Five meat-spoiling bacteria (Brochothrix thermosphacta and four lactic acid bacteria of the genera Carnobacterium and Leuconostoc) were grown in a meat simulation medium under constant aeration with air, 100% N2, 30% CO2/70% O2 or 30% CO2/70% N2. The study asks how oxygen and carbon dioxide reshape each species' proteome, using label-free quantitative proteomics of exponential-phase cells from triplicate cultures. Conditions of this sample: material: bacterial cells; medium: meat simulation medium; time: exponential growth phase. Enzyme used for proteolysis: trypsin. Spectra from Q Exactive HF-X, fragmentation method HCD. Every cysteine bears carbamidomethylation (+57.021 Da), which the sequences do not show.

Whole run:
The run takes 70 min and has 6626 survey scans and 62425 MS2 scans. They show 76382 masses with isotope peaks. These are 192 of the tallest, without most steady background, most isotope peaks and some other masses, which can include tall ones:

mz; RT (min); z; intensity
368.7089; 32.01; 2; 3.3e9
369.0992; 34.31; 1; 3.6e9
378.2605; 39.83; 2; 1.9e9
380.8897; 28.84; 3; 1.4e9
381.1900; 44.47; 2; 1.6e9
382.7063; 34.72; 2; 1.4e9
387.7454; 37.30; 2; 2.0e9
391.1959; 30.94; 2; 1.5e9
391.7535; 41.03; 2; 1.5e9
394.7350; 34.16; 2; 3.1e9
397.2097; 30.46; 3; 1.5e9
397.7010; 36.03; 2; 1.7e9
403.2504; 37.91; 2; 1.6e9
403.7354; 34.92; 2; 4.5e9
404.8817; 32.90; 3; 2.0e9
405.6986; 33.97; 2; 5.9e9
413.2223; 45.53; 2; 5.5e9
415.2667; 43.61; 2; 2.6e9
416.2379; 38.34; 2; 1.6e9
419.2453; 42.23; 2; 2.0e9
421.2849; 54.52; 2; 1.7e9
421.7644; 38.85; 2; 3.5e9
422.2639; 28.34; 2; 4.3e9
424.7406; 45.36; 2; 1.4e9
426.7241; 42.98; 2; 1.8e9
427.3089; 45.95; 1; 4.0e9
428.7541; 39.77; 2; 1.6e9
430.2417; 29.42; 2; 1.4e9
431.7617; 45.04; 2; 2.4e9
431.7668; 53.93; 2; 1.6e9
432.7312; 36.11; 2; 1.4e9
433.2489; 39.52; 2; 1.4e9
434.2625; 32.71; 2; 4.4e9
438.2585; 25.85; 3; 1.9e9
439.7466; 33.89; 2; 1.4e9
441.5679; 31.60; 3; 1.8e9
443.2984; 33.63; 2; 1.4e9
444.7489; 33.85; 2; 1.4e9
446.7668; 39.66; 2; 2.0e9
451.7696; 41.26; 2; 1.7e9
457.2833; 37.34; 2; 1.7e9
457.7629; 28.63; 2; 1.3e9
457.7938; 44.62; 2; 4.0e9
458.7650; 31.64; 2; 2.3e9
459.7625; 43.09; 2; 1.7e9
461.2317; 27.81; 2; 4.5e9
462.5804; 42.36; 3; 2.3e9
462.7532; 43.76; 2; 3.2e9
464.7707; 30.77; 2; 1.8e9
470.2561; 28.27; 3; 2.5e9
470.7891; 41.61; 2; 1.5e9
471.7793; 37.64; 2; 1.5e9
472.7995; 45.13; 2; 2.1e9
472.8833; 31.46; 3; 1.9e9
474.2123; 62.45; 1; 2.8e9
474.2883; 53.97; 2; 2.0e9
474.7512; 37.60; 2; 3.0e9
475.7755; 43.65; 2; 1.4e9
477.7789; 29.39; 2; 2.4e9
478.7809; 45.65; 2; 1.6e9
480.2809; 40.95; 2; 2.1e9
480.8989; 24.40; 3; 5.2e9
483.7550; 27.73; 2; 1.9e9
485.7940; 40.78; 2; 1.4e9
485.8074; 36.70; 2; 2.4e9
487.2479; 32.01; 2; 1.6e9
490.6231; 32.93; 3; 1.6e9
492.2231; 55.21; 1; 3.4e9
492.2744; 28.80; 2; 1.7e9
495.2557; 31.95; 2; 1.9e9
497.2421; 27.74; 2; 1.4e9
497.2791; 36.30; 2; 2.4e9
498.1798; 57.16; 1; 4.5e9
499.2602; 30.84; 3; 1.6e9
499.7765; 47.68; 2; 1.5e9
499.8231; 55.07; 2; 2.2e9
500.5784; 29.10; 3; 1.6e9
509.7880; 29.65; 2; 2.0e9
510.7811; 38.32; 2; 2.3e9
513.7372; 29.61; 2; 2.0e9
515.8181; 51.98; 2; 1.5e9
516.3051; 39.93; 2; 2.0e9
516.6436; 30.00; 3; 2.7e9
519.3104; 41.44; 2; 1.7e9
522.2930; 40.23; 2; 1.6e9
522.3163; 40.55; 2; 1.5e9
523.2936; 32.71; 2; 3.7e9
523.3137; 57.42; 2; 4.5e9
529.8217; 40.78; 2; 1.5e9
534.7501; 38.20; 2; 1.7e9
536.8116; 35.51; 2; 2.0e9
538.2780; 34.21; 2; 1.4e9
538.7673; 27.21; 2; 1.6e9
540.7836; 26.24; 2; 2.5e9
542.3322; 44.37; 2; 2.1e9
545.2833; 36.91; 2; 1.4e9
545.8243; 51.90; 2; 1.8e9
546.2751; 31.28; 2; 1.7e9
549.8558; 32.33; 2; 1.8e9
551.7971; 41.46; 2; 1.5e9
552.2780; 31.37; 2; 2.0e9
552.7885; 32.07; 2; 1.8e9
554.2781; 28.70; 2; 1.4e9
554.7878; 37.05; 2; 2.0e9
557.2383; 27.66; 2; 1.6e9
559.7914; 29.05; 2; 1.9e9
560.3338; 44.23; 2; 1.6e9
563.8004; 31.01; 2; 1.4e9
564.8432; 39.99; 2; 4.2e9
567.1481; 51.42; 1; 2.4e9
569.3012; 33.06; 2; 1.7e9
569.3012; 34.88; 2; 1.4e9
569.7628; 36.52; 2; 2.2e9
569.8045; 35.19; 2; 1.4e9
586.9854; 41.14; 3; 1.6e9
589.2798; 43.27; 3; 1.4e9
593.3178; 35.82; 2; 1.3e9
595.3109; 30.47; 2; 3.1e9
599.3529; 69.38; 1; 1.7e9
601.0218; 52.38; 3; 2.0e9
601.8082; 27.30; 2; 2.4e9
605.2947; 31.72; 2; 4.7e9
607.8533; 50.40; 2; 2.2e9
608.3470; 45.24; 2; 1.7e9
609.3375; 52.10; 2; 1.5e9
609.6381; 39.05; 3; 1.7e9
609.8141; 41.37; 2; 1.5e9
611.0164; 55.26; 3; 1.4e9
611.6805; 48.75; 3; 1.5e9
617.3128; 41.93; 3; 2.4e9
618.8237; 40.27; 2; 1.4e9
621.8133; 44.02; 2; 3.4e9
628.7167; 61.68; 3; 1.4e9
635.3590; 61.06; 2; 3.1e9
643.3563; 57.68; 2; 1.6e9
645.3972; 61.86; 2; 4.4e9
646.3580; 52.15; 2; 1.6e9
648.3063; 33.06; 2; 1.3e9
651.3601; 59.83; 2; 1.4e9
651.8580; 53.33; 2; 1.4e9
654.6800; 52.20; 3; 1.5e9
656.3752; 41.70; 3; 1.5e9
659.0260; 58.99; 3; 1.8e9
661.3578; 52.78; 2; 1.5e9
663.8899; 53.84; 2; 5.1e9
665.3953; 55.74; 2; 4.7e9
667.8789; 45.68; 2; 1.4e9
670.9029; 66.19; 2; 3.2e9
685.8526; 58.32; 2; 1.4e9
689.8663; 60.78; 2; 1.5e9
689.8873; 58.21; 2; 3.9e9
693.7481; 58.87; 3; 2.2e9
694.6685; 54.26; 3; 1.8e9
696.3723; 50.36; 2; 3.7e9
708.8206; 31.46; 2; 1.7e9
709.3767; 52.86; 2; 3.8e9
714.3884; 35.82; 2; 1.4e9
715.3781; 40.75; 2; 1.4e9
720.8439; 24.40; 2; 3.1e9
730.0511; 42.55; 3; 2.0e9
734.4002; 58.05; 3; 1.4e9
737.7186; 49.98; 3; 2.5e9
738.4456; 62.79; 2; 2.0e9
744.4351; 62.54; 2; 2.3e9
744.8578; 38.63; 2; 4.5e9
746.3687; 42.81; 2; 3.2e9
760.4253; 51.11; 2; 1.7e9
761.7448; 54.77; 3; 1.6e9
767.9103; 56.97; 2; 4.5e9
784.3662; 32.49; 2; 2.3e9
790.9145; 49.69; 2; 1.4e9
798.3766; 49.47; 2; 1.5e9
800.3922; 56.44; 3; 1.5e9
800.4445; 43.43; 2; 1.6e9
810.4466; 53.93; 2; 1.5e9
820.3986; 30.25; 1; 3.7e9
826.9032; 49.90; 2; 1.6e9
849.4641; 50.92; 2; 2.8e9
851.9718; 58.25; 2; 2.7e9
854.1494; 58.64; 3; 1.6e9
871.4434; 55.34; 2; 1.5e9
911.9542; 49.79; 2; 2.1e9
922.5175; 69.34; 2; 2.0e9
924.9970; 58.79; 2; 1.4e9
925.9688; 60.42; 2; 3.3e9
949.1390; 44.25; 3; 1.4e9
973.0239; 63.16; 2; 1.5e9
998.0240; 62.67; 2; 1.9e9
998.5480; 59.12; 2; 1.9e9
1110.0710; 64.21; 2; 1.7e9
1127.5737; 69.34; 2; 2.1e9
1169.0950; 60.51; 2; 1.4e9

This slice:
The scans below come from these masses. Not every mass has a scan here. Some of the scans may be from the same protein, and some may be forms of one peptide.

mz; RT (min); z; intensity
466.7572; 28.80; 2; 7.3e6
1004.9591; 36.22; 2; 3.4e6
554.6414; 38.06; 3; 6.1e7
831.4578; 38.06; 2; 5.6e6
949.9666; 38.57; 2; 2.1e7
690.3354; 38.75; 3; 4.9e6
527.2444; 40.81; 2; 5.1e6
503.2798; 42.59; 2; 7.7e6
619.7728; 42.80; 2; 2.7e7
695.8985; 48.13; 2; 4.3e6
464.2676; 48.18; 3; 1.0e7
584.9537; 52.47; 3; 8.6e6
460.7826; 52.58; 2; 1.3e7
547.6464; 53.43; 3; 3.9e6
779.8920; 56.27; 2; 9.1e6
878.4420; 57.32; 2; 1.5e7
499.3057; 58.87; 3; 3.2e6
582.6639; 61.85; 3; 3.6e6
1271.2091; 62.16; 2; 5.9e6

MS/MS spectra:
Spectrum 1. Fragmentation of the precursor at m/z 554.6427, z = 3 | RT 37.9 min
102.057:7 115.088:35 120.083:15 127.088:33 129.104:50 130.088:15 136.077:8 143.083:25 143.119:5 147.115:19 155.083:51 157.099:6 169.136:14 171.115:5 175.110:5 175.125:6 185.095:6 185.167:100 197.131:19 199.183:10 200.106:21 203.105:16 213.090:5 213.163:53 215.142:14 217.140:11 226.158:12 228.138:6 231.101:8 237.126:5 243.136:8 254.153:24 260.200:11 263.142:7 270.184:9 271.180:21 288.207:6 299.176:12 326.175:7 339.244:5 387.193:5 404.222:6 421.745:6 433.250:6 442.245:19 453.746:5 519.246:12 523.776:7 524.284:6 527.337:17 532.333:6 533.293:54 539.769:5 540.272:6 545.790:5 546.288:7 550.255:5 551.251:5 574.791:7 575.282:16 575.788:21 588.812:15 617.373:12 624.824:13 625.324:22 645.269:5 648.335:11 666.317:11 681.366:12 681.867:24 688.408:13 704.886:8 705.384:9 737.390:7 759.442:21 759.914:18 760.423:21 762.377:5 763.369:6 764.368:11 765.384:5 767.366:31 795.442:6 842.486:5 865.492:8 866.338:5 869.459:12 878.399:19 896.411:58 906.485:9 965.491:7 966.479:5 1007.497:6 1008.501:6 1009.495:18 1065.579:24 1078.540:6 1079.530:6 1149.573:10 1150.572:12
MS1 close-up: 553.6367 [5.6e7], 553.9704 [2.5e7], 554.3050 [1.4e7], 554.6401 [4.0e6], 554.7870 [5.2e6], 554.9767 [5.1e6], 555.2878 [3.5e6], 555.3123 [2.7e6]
Peptide call: GPVLTEPVTNHEQLK
Est. probability: 0.99
Source protein: D-alanine--D-alanine ligase (ddl, A0AAW9JSS1)
Peak assignments:
102.06	imm(E)
127.09	a2
129.10	y1-H2O
130.09	y1-NH3
147.12	y1
155.08	b2
226.16	a3
254.15	b3
260.20	y2
326.18	EPV internal
524.28	y9-H2O++
533.29	y9++
588.81	y10-H2O++
648.34	y11++
704.89	y12++
705.38	y12++ isotope
869.46	y7
1065.58	y9
Likely co-fragmented peptide: VLETFDQEK, 2+, precursor 554.79. Ions: b2 213.16, y3 404.22, y4 519.25, y5 666.32, y6 767.37, y7 896.41, y8 1009.50

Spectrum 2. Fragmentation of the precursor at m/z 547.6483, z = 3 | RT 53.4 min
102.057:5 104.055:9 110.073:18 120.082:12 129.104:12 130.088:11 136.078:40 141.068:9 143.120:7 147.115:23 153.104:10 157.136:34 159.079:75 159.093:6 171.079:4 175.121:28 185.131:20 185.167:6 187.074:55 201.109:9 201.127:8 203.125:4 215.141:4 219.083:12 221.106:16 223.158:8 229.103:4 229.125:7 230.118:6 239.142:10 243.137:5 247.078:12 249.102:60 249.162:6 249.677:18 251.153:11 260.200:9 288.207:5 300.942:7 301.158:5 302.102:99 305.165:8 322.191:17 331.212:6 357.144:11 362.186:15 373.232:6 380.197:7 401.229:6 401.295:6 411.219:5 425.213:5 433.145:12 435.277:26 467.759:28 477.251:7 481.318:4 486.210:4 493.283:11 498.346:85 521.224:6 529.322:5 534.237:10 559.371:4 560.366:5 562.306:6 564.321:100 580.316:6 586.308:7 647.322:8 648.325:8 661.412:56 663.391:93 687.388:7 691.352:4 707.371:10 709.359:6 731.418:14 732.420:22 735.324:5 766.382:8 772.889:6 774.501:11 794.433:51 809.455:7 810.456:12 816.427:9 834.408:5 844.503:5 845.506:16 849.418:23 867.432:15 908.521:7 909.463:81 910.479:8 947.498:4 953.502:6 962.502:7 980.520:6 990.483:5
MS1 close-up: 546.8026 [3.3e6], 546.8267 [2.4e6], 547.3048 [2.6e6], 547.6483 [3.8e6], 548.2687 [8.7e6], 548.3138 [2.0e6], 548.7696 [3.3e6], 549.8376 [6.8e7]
Peptide call: HIEISEGTIYPLLR
Est. probability: 0.99
Source protein: PadR family transcriptional regulator (RAK27_15340, A0AAW9JZE7)
Peak assignments:
102.06	imm(E)
110.07	imm(H)
136.08	imm(Y)
175.12	y1
223.16	a2
249.68	y4++
251.15	b2
288.21	y2
331.21	y5++
362.19	b3-H2O
380.20	b3
401.30	y3
425.21	b8-H2O++
481.32	y4-NH3
493.28	b4
498.35	y4
562.31	b5-H2O
580.32	b5
661.41	y5
691.35	b6-H2O
709.36	b6
766.38	b7
774.50	y6
849.42	b8-H2O
867.43	b8
962.50	b9-H2O
980.52	b9

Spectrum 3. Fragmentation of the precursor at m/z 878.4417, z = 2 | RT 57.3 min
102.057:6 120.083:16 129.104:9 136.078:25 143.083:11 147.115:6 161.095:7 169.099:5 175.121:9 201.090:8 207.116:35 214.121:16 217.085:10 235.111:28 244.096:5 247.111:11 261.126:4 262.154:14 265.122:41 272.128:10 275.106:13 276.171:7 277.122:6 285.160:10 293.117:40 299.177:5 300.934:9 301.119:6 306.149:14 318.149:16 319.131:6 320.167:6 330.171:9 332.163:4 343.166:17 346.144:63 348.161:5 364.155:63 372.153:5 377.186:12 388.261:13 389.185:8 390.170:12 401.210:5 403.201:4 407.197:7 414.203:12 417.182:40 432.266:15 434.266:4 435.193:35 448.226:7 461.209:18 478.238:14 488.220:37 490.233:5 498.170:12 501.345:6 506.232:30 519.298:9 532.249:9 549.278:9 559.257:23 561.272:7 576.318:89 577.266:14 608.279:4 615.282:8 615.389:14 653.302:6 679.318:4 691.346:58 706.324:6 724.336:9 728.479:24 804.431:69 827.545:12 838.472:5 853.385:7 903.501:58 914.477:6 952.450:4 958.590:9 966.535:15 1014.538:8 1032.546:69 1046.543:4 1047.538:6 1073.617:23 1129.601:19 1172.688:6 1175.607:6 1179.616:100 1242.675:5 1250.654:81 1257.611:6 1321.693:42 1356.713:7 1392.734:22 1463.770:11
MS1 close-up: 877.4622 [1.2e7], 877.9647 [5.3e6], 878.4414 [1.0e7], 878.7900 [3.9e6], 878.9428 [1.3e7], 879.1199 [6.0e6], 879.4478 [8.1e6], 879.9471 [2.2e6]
Peptide call: EYAAAAFEVLDGSGLSR
Est. probability: 0.99
Source protein: D-alanine--D-alanine ligase (ddl, A0AAW9JSS1)
Peak assignments:
102.06	a1
120.08	imm(F)
136.08	imm(Y)
143.08	AA internal
175.12	y1
207.12	YA-CO internal
214.12	AAA internal
235.11	YA internal
262.15	y2
265.12	a2
275.11	b2-H2O
277.12	FE internal
285.16	AAAA internal
293.12	b2
306.15	YAA internal
346.14	b3-H2O
348.16	AFE internal
364.16	b3
377.19	YAAA internal
407.20	a4
417.18	b4-H2O
432.27	y4
435.19	b4
478.24	a5
488.22	b5-H2O
506.23	b5
519.30	y5
549.28	a6
559.26	b6-H2O
576.32	y6
577.27	b6
691.35	y7
706.32	b7-H2O
724.34	b7
804.43	y8
853.39	b8
903.50	y9
952.45	b9
1014.54	y10-H2O
1032.55	y10
1047.54	b10-H2O
1179.62	y11
1250.65	y12
1321.69	y13
1392.73	y14
1463.77	y15
Likely co-fragmented peptide: SELANLYGASFGLSVTK, 2+, precursor 878.97. Ions: y1 147.12, b2 217.09, b3 330.17, b4 401.21, y4 434.27, y8 838.47, y10 966.54, y11 1129.60

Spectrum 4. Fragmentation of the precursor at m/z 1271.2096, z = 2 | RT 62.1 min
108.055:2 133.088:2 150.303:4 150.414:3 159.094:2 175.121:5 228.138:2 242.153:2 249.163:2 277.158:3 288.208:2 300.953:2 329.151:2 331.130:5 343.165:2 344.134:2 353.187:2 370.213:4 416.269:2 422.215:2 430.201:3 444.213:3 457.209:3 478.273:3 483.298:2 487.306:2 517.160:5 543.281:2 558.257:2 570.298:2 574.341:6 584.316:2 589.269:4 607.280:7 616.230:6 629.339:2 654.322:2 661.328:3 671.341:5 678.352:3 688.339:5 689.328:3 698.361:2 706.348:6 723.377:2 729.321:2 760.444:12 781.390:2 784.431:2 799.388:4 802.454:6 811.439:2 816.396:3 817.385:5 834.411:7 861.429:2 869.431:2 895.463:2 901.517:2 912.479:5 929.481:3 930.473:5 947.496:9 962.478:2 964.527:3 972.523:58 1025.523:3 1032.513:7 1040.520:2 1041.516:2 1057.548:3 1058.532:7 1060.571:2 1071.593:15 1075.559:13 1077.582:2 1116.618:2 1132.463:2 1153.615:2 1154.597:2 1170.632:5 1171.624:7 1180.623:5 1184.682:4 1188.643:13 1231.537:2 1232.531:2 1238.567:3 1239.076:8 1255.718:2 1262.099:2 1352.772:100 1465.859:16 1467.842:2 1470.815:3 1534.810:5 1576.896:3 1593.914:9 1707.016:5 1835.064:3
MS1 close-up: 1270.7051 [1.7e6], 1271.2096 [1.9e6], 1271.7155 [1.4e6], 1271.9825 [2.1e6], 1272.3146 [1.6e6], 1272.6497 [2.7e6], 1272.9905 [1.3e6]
Peptide call: YLTNDVQLQIPALVPDSVSAQLR via the M+1 peak
Est. probability: 0.99
Source protein: D-alanine--D-alanine ligase (ddl, A0AAW9JSS1)
Peak assignments:
175.12	y1
228.14	VQ internal
242.15	QL internal
249.16	a2
277.16	b2
288.21	y2
329.15	NDV internal
331.13	TND internal
343.17	DVQ internal
370.21	QLQ internal
416.27	y3
430.20	TNDV internal
444.21	LTND internal
457.21	NDVQ internal
483.30	QLQI internal
487.31	y4
574.34	y5
589.27	b5-H2O
607.28	b5
678.35	a6
688.34	b6-H2O
689.33	b6-NH3
706.35	b6
760.44	y7
816.40	b7-H2O
817.39	b7-NH3
834.41	b7
929.48	b8-H2O
930.47	b8-NH3
947.50	b8
972.52	y9
1057.55	b9-H2O
1058.53	b9-NH3
1071.59	y10
1075.56	b9
1170.63	b10-H2O
1171.62	b10-NH3
1184.68	y11
1188.64	b10
1255.72	y12
1352.77	y13
1465.86	y14
1576.90	y15-NH3
1593.91	y15
1707.02	y16
1835.06	y17

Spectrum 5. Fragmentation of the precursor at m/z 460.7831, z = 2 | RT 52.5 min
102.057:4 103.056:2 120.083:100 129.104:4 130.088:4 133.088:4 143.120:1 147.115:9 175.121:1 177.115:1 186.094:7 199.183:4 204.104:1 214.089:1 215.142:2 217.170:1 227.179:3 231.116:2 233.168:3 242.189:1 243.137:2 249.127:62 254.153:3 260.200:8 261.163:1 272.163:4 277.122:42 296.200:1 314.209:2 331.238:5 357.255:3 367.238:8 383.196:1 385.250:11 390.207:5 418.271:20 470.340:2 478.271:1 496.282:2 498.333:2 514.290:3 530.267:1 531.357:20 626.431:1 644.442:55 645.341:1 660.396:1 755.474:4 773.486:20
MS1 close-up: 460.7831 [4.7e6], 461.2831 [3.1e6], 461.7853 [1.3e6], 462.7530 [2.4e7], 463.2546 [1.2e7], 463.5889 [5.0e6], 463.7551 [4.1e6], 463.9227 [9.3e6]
Peptide call: FELISAIK
Est. probability: 0.99
Source protein: D-alanine--D-alanine ligase (ddl, A0AAW9JSS1)
Peak assignments:
102.06	imm(E)
120.08	imm(F)
129.10	y1-H2O
130.09	y1-NH3
147.12	y1
199.18	LI-CO internal
215.14	EL-CO internal
227.18	LI internal
242.19	y2-H2O
243.14	EL internal
249.13	a2
254.15	ISA-H2O internal
260.20	y2
272.16	ISA internal
277.12	b2
314.21	y3-NH3
331.24	y3
385.25	LISA internal
390.21	b3
418.27	y4
531.36	y5
626.43	y6-H2O
644.44	y6
755.47	y7-H2O
773.49	y7

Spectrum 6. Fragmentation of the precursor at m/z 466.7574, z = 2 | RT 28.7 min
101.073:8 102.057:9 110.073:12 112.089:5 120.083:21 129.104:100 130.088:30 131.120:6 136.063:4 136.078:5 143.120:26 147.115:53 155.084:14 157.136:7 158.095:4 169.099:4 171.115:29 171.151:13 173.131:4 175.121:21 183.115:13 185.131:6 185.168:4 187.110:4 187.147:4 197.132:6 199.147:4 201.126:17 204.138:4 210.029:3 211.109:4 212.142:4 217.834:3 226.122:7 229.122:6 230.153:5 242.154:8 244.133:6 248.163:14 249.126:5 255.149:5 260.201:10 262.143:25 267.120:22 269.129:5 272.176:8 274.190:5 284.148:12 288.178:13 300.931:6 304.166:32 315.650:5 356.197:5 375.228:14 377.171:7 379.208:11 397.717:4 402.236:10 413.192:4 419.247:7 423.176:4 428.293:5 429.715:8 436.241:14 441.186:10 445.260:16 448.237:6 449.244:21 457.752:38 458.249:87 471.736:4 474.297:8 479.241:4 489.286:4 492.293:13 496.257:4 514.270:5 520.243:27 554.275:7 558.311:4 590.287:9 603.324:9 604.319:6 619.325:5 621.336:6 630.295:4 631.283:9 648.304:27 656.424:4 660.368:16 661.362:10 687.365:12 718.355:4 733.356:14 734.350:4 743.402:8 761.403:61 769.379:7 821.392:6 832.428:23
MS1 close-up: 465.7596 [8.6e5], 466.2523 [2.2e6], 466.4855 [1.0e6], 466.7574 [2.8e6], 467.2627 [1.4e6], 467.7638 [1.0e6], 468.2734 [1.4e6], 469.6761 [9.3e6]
Peptide call: VALQTDER via the M+1 peak
Est. probability: 0.90
Source protein: Histidine phosphatase family protein (RAK27_13180, A0AAW9K4W3)
Peak assignments:
101.07	imm(Q)
102.06	imm(E)
112.09	imm(R-NH3)
143.12	a2
158.10	y1-NH3
171.12	b2
175.12	y1
304.17	y2
315.65	y5-H2O++
520.24	y4
630.30	y5-H2O
631.28	y5-NH3
648.30	y5
832.43	y7

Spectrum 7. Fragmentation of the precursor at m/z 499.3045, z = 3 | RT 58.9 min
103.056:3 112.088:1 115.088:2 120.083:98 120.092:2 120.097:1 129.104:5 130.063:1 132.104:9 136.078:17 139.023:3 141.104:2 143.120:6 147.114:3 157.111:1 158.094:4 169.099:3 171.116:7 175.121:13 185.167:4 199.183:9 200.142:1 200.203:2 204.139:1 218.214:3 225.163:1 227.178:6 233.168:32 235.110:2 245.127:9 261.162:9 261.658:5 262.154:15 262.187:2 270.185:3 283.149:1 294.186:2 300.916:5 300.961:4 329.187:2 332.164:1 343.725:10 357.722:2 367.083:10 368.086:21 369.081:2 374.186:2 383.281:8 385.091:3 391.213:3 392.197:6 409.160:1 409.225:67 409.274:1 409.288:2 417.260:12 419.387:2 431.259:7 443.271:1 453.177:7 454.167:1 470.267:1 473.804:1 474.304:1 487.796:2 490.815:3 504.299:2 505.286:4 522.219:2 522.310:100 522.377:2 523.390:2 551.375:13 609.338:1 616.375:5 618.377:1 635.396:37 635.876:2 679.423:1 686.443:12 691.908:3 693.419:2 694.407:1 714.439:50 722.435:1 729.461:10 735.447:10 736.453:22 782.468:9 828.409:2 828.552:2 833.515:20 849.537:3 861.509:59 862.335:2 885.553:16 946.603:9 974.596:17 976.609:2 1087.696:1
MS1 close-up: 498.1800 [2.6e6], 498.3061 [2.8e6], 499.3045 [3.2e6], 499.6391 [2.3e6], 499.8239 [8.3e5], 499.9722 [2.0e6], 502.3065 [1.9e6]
Peptide call: LLRPAYFILFSR
Est. probability: 0.99
Source protein: Polyprenyl synthetase family protein (RAK27_00710, A0AAW9JWU0)
Peak assignments:
112.09	imm(R-NH3)
120.08	imm(F)
136.08	imm(Y)
141.10	PA-CO internal
157.11	y1-H2O
158.09	y1-NH3
169.10	PA internal
175.12	y1
199.18	a2
227.18	b2
233.17	FI-CO internal
235.11	AY internal
245.13	y2-NH3
261.16	FI internal
261.66	y4++
262.15	y2
332.16	PAY internal
357.72	b6++
383.28	b3
391.21	y3-H2O
392.20	y3-NH3
409.23	y3
431.26	b7++
487.80	b8++
504.30	y4-H2O
505.29	y4-NH3
522.31	y4
551.38	b5
635.40	y5
686.44	a6
691.91	y11++
714.44	b6
782.47	y6
833.52	a7
861.51	b7
946.60	a8
974.60	b8

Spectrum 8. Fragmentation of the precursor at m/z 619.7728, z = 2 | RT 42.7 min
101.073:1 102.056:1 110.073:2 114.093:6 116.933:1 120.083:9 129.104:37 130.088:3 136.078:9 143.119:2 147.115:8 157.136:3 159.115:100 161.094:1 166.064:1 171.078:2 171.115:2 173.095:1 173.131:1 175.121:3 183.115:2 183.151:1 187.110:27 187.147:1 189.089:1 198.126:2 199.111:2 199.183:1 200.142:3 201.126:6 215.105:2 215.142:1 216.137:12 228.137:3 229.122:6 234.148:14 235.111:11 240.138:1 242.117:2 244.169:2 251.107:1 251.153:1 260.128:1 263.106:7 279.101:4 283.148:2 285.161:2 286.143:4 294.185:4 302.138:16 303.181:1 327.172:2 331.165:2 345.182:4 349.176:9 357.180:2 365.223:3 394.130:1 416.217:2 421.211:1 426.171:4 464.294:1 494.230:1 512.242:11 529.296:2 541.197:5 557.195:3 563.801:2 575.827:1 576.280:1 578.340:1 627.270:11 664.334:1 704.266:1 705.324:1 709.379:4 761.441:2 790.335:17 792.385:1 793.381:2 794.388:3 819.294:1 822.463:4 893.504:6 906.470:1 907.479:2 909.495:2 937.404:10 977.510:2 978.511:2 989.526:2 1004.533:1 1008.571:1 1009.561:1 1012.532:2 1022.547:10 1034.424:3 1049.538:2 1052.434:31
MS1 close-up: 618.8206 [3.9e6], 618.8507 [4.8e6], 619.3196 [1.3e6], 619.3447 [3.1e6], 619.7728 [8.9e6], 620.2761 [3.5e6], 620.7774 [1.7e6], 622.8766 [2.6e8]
Peptide call: SVDFYDYDSK
Est. probability: 0.99
Source protein: D-alanine--D-alanine ligase (ddl, A0AAW9JSS1)
Peak assignments:
120.08	imm(F)
129.10	y1-H2O
130.09	y1-NH3
136.08	imm(Y)
147.12	y1
159.12	a2
187.11	b2
215.11	VD internal
216.14	y2-H2O
234.15	y2
235.11	DF-CO internal
251.11	YD-CO internal
263.11	DF internal
279.10	YD internal
302.14	b3
331.17	y3-H2O
349.18	y3
394.13	DYD internal
426.17	DFY internal
494.23	y4-H2O
512.24	y4
541.20	DFYD internal
557.20	YDYD internal
627.27	y5
790.34	y6
937.40	y7
1034.42	y8-H2O
1052.43	y8

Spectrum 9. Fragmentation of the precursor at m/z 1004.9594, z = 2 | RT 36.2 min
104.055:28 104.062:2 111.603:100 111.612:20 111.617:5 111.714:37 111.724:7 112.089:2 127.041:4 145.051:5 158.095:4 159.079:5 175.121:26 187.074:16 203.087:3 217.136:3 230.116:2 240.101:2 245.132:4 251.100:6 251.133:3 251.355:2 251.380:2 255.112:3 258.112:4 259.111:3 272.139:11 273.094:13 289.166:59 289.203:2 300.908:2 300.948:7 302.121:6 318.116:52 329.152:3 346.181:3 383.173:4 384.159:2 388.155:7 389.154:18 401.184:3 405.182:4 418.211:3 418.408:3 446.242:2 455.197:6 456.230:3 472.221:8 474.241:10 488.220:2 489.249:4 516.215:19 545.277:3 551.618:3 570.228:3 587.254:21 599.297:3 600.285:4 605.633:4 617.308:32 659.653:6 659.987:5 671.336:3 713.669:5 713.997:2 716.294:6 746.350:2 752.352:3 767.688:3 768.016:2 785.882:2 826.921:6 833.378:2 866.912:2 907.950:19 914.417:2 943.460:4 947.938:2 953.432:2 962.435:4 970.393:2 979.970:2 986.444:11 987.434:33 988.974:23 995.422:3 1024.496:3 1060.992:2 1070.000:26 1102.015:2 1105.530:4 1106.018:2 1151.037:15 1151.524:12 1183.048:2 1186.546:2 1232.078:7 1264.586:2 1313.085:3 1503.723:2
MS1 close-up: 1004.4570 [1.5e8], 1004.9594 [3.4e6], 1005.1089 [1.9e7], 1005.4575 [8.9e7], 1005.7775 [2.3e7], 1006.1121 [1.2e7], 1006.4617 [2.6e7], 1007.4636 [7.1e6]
Peptide call: unassigned

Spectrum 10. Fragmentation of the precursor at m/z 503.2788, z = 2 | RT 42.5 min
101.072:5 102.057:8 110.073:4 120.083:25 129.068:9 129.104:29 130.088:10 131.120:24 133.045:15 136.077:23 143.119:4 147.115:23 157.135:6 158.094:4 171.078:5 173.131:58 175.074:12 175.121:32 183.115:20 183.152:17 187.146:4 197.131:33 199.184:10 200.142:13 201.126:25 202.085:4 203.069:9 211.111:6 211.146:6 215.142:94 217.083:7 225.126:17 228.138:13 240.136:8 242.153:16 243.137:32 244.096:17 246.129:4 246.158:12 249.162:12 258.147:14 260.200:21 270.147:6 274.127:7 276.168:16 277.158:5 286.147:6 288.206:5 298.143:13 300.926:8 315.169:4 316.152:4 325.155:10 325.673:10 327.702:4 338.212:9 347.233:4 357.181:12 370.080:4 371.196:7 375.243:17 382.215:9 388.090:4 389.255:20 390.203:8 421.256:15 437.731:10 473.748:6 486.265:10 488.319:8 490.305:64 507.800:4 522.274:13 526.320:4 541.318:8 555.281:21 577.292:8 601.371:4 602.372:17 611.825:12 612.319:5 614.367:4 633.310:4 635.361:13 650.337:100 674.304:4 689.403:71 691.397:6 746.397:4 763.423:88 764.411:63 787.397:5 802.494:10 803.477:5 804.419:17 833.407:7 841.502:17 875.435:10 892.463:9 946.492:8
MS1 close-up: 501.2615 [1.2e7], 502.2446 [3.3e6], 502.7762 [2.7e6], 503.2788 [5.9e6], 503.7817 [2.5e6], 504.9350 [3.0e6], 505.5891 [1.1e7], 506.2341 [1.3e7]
Peptide call: EILCTLTR
Est. probability: 0.95
Source protein: Polyprenyl synthetase family protein (RAK27_00710, A0AAW9JWU0)
Peak assignments:
102.06	a1
133.05	imm(C(cam))
158.09	y1-NH3
175.12	y1
215.14	a2
225.13	b2-H2O
243.14	b2
276.17	y2
325.67	y5++
338.21	b3-H2O
382.22	y6++
389.26	y3
490.31	y4
633.31	y5-NH3
650.34	y5
746.40	y6-NH3
763.42	y6
Likely co-fragmented peptide: IQEIFEAR, 2+, precursor 503.28. Ions: b2 242.15, y2 246.16, b3 371.20, y4 522.27, y5 635.36, y7 892.46

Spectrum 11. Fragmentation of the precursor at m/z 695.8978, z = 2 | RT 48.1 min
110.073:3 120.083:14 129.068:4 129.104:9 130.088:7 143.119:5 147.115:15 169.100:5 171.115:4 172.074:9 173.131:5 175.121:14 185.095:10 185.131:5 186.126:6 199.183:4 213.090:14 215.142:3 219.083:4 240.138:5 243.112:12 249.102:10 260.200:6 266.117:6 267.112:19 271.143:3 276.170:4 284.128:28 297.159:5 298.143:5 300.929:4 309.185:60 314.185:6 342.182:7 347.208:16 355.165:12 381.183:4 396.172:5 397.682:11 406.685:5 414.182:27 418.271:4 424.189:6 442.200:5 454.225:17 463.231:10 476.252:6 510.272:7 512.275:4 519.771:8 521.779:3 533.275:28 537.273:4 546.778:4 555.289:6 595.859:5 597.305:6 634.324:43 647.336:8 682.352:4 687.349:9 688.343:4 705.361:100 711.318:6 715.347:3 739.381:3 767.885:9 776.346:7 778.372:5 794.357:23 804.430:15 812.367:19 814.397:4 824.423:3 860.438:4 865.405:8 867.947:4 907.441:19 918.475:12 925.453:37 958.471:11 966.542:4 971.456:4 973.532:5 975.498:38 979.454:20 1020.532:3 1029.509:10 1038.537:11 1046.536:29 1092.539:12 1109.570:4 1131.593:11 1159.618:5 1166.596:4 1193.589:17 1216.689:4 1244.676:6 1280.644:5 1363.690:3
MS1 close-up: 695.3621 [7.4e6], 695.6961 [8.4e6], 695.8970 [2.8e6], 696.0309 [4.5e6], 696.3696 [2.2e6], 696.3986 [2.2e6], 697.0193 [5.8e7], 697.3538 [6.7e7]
Compared with scan 5, this peptide measures about 470.23 Da heavier. The peaks in common include scan 5's y1, y2 and y4. Shifted by that mass: scan 5's b3 to 860.44 (b7 here).
Peptide call: AENRFELISAIK
Est. probability: 0.90
Source protein: D-alanine--D-alanine ligase (ddl, A0AAW9JSS1)
Peak assignments:
120.08	imm(F)
129.10	y1-H2O
130.09	y1-NH3
147.12	y1
260.20	y2
418.27	y4
521.78	b9-H2O++
595.86	y10++
860.44	b7
1131.59	b10
1216.69	a11
1244.68	b11
Likely co-fragmented peptide: EHFPEATLIAGNVATGEATR, 3+, precursor 695.36. Ions: y1 175.12, b2 267.11, y2 276.17, y3 347.21, b3 414.18, y4 476.25, y5 533.28, y6 634.32, y7 705.36, b6 711.32, y8 804.43, b7 812.37, y9 918.48, b8 925.45, y10 975.50, b9 1038.54, y11 1046.54, b10 1109.57, y12 1159.62, b11 1166.60, b12 1280.64

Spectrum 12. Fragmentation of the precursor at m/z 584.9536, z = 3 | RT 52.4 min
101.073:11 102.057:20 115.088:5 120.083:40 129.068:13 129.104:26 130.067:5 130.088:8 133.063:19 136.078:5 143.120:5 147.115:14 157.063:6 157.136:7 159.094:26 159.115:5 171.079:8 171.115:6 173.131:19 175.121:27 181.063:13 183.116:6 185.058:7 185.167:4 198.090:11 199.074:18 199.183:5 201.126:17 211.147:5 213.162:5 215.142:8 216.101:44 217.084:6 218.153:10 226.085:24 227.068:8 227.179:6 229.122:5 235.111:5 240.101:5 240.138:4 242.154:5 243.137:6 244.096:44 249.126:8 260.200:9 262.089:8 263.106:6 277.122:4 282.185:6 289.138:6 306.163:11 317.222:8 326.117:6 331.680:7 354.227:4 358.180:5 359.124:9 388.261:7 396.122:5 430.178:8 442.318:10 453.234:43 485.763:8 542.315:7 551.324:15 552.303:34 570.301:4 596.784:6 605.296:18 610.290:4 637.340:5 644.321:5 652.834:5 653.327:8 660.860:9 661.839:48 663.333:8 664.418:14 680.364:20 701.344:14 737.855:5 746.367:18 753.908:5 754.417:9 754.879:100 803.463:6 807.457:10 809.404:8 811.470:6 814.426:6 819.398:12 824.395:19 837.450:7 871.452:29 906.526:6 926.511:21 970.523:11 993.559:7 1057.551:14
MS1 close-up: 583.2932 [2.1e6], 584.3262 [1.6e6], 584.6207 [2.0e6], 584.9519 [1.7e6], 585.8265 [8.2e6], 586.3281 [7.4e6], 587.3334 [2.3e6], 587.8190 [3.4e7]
Peptide call: NEWLRDEEQVFMR via the M+1 peak
Est. probability: 0.99
Source protein: D-alanine--D-alanine ligase (ddl, A0AAW9JSS1)
Peak assignments:
101.07	imm(Q)
102.06	imm(E)
120.08	imm(F)
159.09	imm(W)
175.12	y1
216.10	a2
226.09	b2-H2O
227.07	b2-NH3
244.10	b2
289.14	y2-NH3
306.16	y2
430.18	b3
453.23	y3
552.30	y4
596.78	y9-NH3++
605.30	y9++
652.83	y10-H2O++
653.33	y10-NH3++
661.84	y10++
663.33	y5-NH3
680.36	y5
746.37	y11-NH3++
754.88	y11++
809.40	y6
819.40	y12++

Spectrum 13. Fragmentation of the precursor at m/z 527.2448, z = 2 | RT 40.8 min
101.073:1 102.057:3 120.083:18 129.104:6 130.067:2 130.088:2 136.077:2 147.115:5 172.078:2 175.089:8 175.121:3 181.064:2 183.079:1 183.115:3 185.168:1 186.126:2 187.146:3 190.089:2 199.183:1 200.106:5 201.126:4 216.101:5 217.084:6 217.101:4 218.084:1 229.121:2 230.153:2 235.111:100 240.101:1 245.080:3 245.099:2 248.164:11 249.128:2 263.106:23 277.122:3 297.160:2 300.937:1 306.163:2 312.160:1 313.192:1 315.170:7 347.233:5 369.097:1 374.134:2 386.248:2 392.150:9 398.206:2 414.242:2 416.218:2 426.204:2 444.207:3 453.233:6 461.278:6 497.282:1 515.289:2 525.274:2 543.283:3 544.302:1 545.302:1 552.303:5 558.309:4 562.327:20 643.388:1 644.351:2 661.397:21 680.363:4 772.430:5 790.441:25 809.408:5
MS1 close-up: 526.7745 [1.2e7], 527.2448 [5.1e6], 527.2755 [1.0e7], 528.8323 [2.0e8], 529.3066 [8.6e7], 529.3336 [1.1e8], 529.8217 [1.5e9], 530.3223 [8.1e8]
Peptide call: DEEQVFMR
Est. probability: 0.90
Source protein: D-alanine--D-alanine ligase (ddl, A0AAW9JSS1)
Peak assignments:
101.07	imm(Q)
102.06	imm(E)
120.08	imm(F)
175.12	y1
217.08	a2
245.08	b2
306.16	y2
453.23	y3
552.30	y4
680.36	y5
809.41	y6
Likely co-fragmented peptide: DFEVTNVTK, 2+, precursor 526.77. Ions: y1 147.12, y2 248.16, b2 263.11, y3 347.23, b3 392.15, y4 461.28, y5 562.33, y6 661.40, y7 790.44

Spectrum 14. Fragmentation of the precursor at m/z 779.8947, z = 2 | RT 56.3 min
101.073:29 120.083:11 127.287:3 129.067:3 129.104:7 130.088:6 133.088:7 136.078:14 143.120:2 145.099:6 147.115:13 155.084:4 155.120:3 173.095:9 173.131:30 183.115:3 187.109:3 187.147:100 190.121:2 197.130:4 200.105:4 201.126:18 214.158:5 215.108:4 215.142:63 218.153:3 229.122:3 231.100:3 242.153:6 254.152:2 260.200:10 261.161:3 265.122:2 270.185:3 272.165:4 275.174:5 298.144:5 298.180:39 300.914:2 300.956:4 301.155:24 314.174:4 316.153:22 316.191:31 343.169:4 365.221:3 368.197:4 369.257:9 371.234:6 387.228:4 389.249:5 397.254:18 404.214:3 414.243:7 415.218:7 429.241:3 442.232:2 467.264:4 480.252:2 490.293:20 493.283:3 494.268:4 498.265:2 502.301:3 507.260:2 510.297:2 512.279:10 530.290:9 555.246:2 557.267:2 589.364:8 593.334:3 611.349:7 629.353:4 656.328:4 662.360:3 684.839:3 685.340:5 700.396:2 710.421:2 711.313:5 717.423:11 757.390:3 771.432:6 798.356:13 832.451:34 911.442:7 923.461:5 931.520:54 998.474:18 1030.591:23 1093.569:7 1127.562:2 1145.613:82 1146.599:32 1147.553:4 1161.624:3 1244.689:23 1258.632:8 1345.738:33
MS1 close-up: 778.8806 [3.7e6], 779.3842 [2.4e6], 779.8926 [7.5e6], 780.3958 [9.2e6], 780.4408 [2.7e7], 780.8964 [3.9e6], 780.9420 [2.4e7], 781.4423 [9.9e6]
Peptide call: TAQLFSLSCFEGAK
Est. probability: 0.99
Source protein: Polyprenyl synthetase family protein (RAK27_00710, A0AAW9JWU0)
Peak assignments:
101.07	imm(Q)
120.08	imm(F)
129.10	y1-H2O
130.09	y1-NH3
145.10	a2
147.12	y1
155.08	b2-H2O
173.10	b2
201.13	y2-NH3
218.15	y2
275.17	y3
301.16	b3
414.24	b4
684.84	y12-H2O++
685.34	y12-NH3++
798.36	y7
911.44	y8
998.47	y9
1258.63	y11

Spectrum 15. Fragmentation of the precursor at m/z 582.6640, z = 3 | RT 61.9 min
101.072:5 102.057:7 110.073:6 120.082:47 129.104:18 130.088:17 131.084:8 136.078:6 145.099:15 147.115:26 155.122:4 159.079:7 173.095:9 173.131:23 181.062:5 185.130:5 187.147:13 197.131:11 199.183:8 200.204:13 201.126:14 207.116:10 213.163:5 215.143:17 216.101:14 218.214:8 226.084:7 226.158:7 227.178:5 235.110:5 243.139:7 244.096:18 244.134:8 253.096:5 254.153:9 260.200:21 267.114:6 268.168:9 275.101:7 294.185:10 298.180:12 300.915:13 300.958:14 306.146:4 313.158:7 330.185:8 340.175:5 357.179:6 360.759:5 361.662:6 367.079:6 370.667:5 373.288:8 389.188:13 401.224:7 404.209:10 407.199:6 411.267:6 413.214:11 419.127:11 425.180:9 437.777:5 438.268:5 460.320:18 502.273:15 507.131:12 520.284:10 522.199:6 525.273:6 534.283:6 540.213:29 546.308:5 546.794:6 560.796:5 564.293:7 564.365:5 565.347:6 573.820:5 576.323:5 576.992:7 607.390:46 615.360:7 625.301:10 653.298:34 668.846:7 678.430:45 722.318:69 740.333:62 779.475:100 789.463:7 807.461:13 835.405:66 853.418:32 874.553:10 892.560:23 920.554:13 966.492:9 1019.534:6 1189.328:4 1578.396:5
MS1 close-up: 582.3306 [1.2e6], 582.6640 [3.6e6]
Peptide call: SAEHDISILTAFSIIK via the M+1 peak
Est. probability: 0.99
Source protein: D-alanine--D-alanine ligase (ddl, A0AAW9JSS1)
Peak assignments:
102.06	imm(E)
110.07	imm(H)
120.08	imm(F)
129.10	y1-H2O
130.09	y1-NH3
131.08	a2
145.10	TA-CO internal
147.12	y1
159.08	b2
173.10	TA internal
173.13	IS-CO internal
187.15	y3++
197.13	LT-H2O internal
199.18	IL-CO internal
201.13	IS internal
207.12	FS-CO internal
215.14	LT internal
227.18	IL internal
235.11	FS internal
253.10	HD internal
260.20	y2
267.11	EH internal
361.66	b7-H2O++
370.67	b7++
373.29	y3
407.20	TAFS internal
425.18	b4
437.78	y8-H2O++
438.27	y8-NH3++
460.32	y4
522.20	b5-H2O
525.27	b10-H2O++
534.28	b10++
540.21	b5
560.80	b11-H2O++
576.32	parent-H2O+++
607.39	y5
625.30	a6
653.30	b6
678.43	y6
722.32	b7-H2O
740.33	b7
779.48	y7
835.41	b8-H2O
853.42	b8
874.55	y8-H2O
892.56	y8
966.49	b9

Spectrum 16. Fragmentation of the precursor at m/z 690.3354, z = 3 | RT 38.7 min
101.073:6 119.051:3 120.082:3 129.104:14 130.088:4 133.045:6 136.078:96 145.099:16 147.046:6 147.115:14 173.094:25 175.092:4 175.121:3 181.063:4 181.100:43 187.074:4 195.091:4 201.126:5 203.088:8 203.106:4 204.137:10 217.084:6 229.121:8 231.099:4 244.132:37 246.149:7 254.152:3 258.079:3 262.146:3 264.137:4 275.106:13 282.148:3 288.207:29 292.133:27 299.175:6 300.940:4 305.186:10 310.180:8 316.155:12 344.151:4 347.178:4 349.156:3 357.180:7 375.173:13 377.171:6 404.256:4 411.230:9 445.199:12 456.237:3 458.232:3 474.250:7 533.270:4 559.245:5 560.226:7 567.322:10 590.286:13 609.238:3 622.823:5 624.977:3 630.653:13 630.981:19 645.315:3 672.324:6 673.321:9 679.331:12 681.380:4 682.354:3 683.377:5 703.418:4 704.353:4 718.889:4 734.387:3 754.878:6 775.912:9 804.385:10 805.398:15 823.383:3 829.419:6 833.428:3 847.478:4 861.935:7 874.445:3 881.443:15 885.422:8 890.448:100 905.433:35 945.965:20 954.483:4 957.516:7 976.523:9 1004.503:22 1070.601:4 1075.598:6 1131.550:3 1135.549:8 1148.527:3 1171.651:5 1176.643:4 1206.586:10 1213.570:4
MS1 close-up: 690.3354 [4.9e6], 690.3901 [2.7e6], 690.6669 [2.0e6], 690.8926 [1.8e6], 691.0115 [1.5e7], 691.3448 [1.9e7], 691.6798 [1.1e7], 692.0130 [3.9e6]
Peptide call: EGLCTTYLQESNEGPSRK
Est. probability: 0.95
Source protein: PadR family transcriptional regulator (RAK27_15340, A0AAW9JZE7)
Peak assignments:
101.07	imm(Q)
129.10	y1-H2O
130.09	y1-NH3
133.05	imm(C(cam))
136.08	imm(Y)
147.12	y1
187.07	b2
282.15	b3-H2O
622.82	y11++
704.35	y12++
754.88	y13++
805.40	y14++
874.45	y8
885.42	y15++
1131.55	y10
Likely co-fragmented peptide: YQGGDNAGHTIKFDGVTYK, 3+, precursor 691.01. Ions: b2 292.13, y2 310.18, b3 349.16, y3 411.23, y5 567.32, y7 829.42, y8 957.52, y9 1070.60, y10 1171.65

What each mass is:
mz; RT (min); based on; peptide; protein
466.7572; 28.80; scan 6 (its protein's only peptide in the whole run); VALQTDER via the M+1 peak; Histidine phosphatase family protein (A0AAW9K4W3) (rests on one peptide)
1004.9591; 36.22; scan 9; not assigned; -
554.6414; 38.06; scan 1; GPVLTEPVTNHEQLK; ddl
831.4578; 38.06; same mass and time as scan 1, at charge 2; GPVLTEPVTNHEQLK; ddl
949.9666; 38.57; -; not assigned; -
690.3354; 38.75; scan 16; EGLCTTYLQESNEGPSRK; PadR family transcriptional regulator (A0AAW9JZE7)
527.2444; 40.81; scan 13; DEEQVFMR; ddl
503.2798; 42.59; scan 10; EILCTLTR; Polyprenyl synthetase family protein (A0AAW9JWU0)
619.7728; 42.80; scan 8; SVDFYDYDSK; ddl
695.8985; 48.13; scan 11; AENRFELISAIK; ddl
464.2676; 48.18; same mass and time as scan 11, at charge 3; AENRFELISAIK; ddl
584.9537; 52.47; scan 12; NEWLRDEEQVFMR via the M+1 peak; ddl
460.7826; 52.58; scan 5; FELISAIK; ddl
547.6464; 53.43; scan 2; HIEISEGTIYPLLR; PadR family transcriptional regulator (A0AAW9JZE7)
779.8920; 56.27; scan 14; TAQLFSLSCFEGAK; Polyprenyl synthetase family protein (A0AAW9JWU0)
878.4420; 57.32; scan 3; EYAAAAFEVLDGSGLSR; ddl
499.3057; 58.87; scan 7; LLRPAYFILFSR; Polyprenyl synthetase family protein (A0AAW9JWU0)
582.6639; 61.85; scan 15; SAEHDISILTAFSIIK via the M+1 peak; ddl
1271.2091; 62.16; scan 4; YLTNDVQLQIPALVPDSVSAQLR via the M+1 peak; ddl

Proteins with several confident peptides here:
- Scans 1, 3, 4, 5, 8, 11, 12, 13 and 15: 9 peptides of D-alanine--D-alanine ligase (ddl, A0AAW9JSS1). These scans cover residues 11-26, 49-63, 155-167, 192-203 and 244-293 of its 359 residues.
- Scans 2 and 16: 2 peptides of PadR family transcriptional regulator (RAK27_15340, A0AAW9JZE7). These scans cover residues 35-48 and 53-70 of its 105 residues.
- Scans 7, 10 and 14: 3 peptides of Polyprenyl synthetase family protein (RAK27_00710, A0AAW9JWU0). These scans cover residues 49-60, 178-191 and 314-321 of its 328 residues.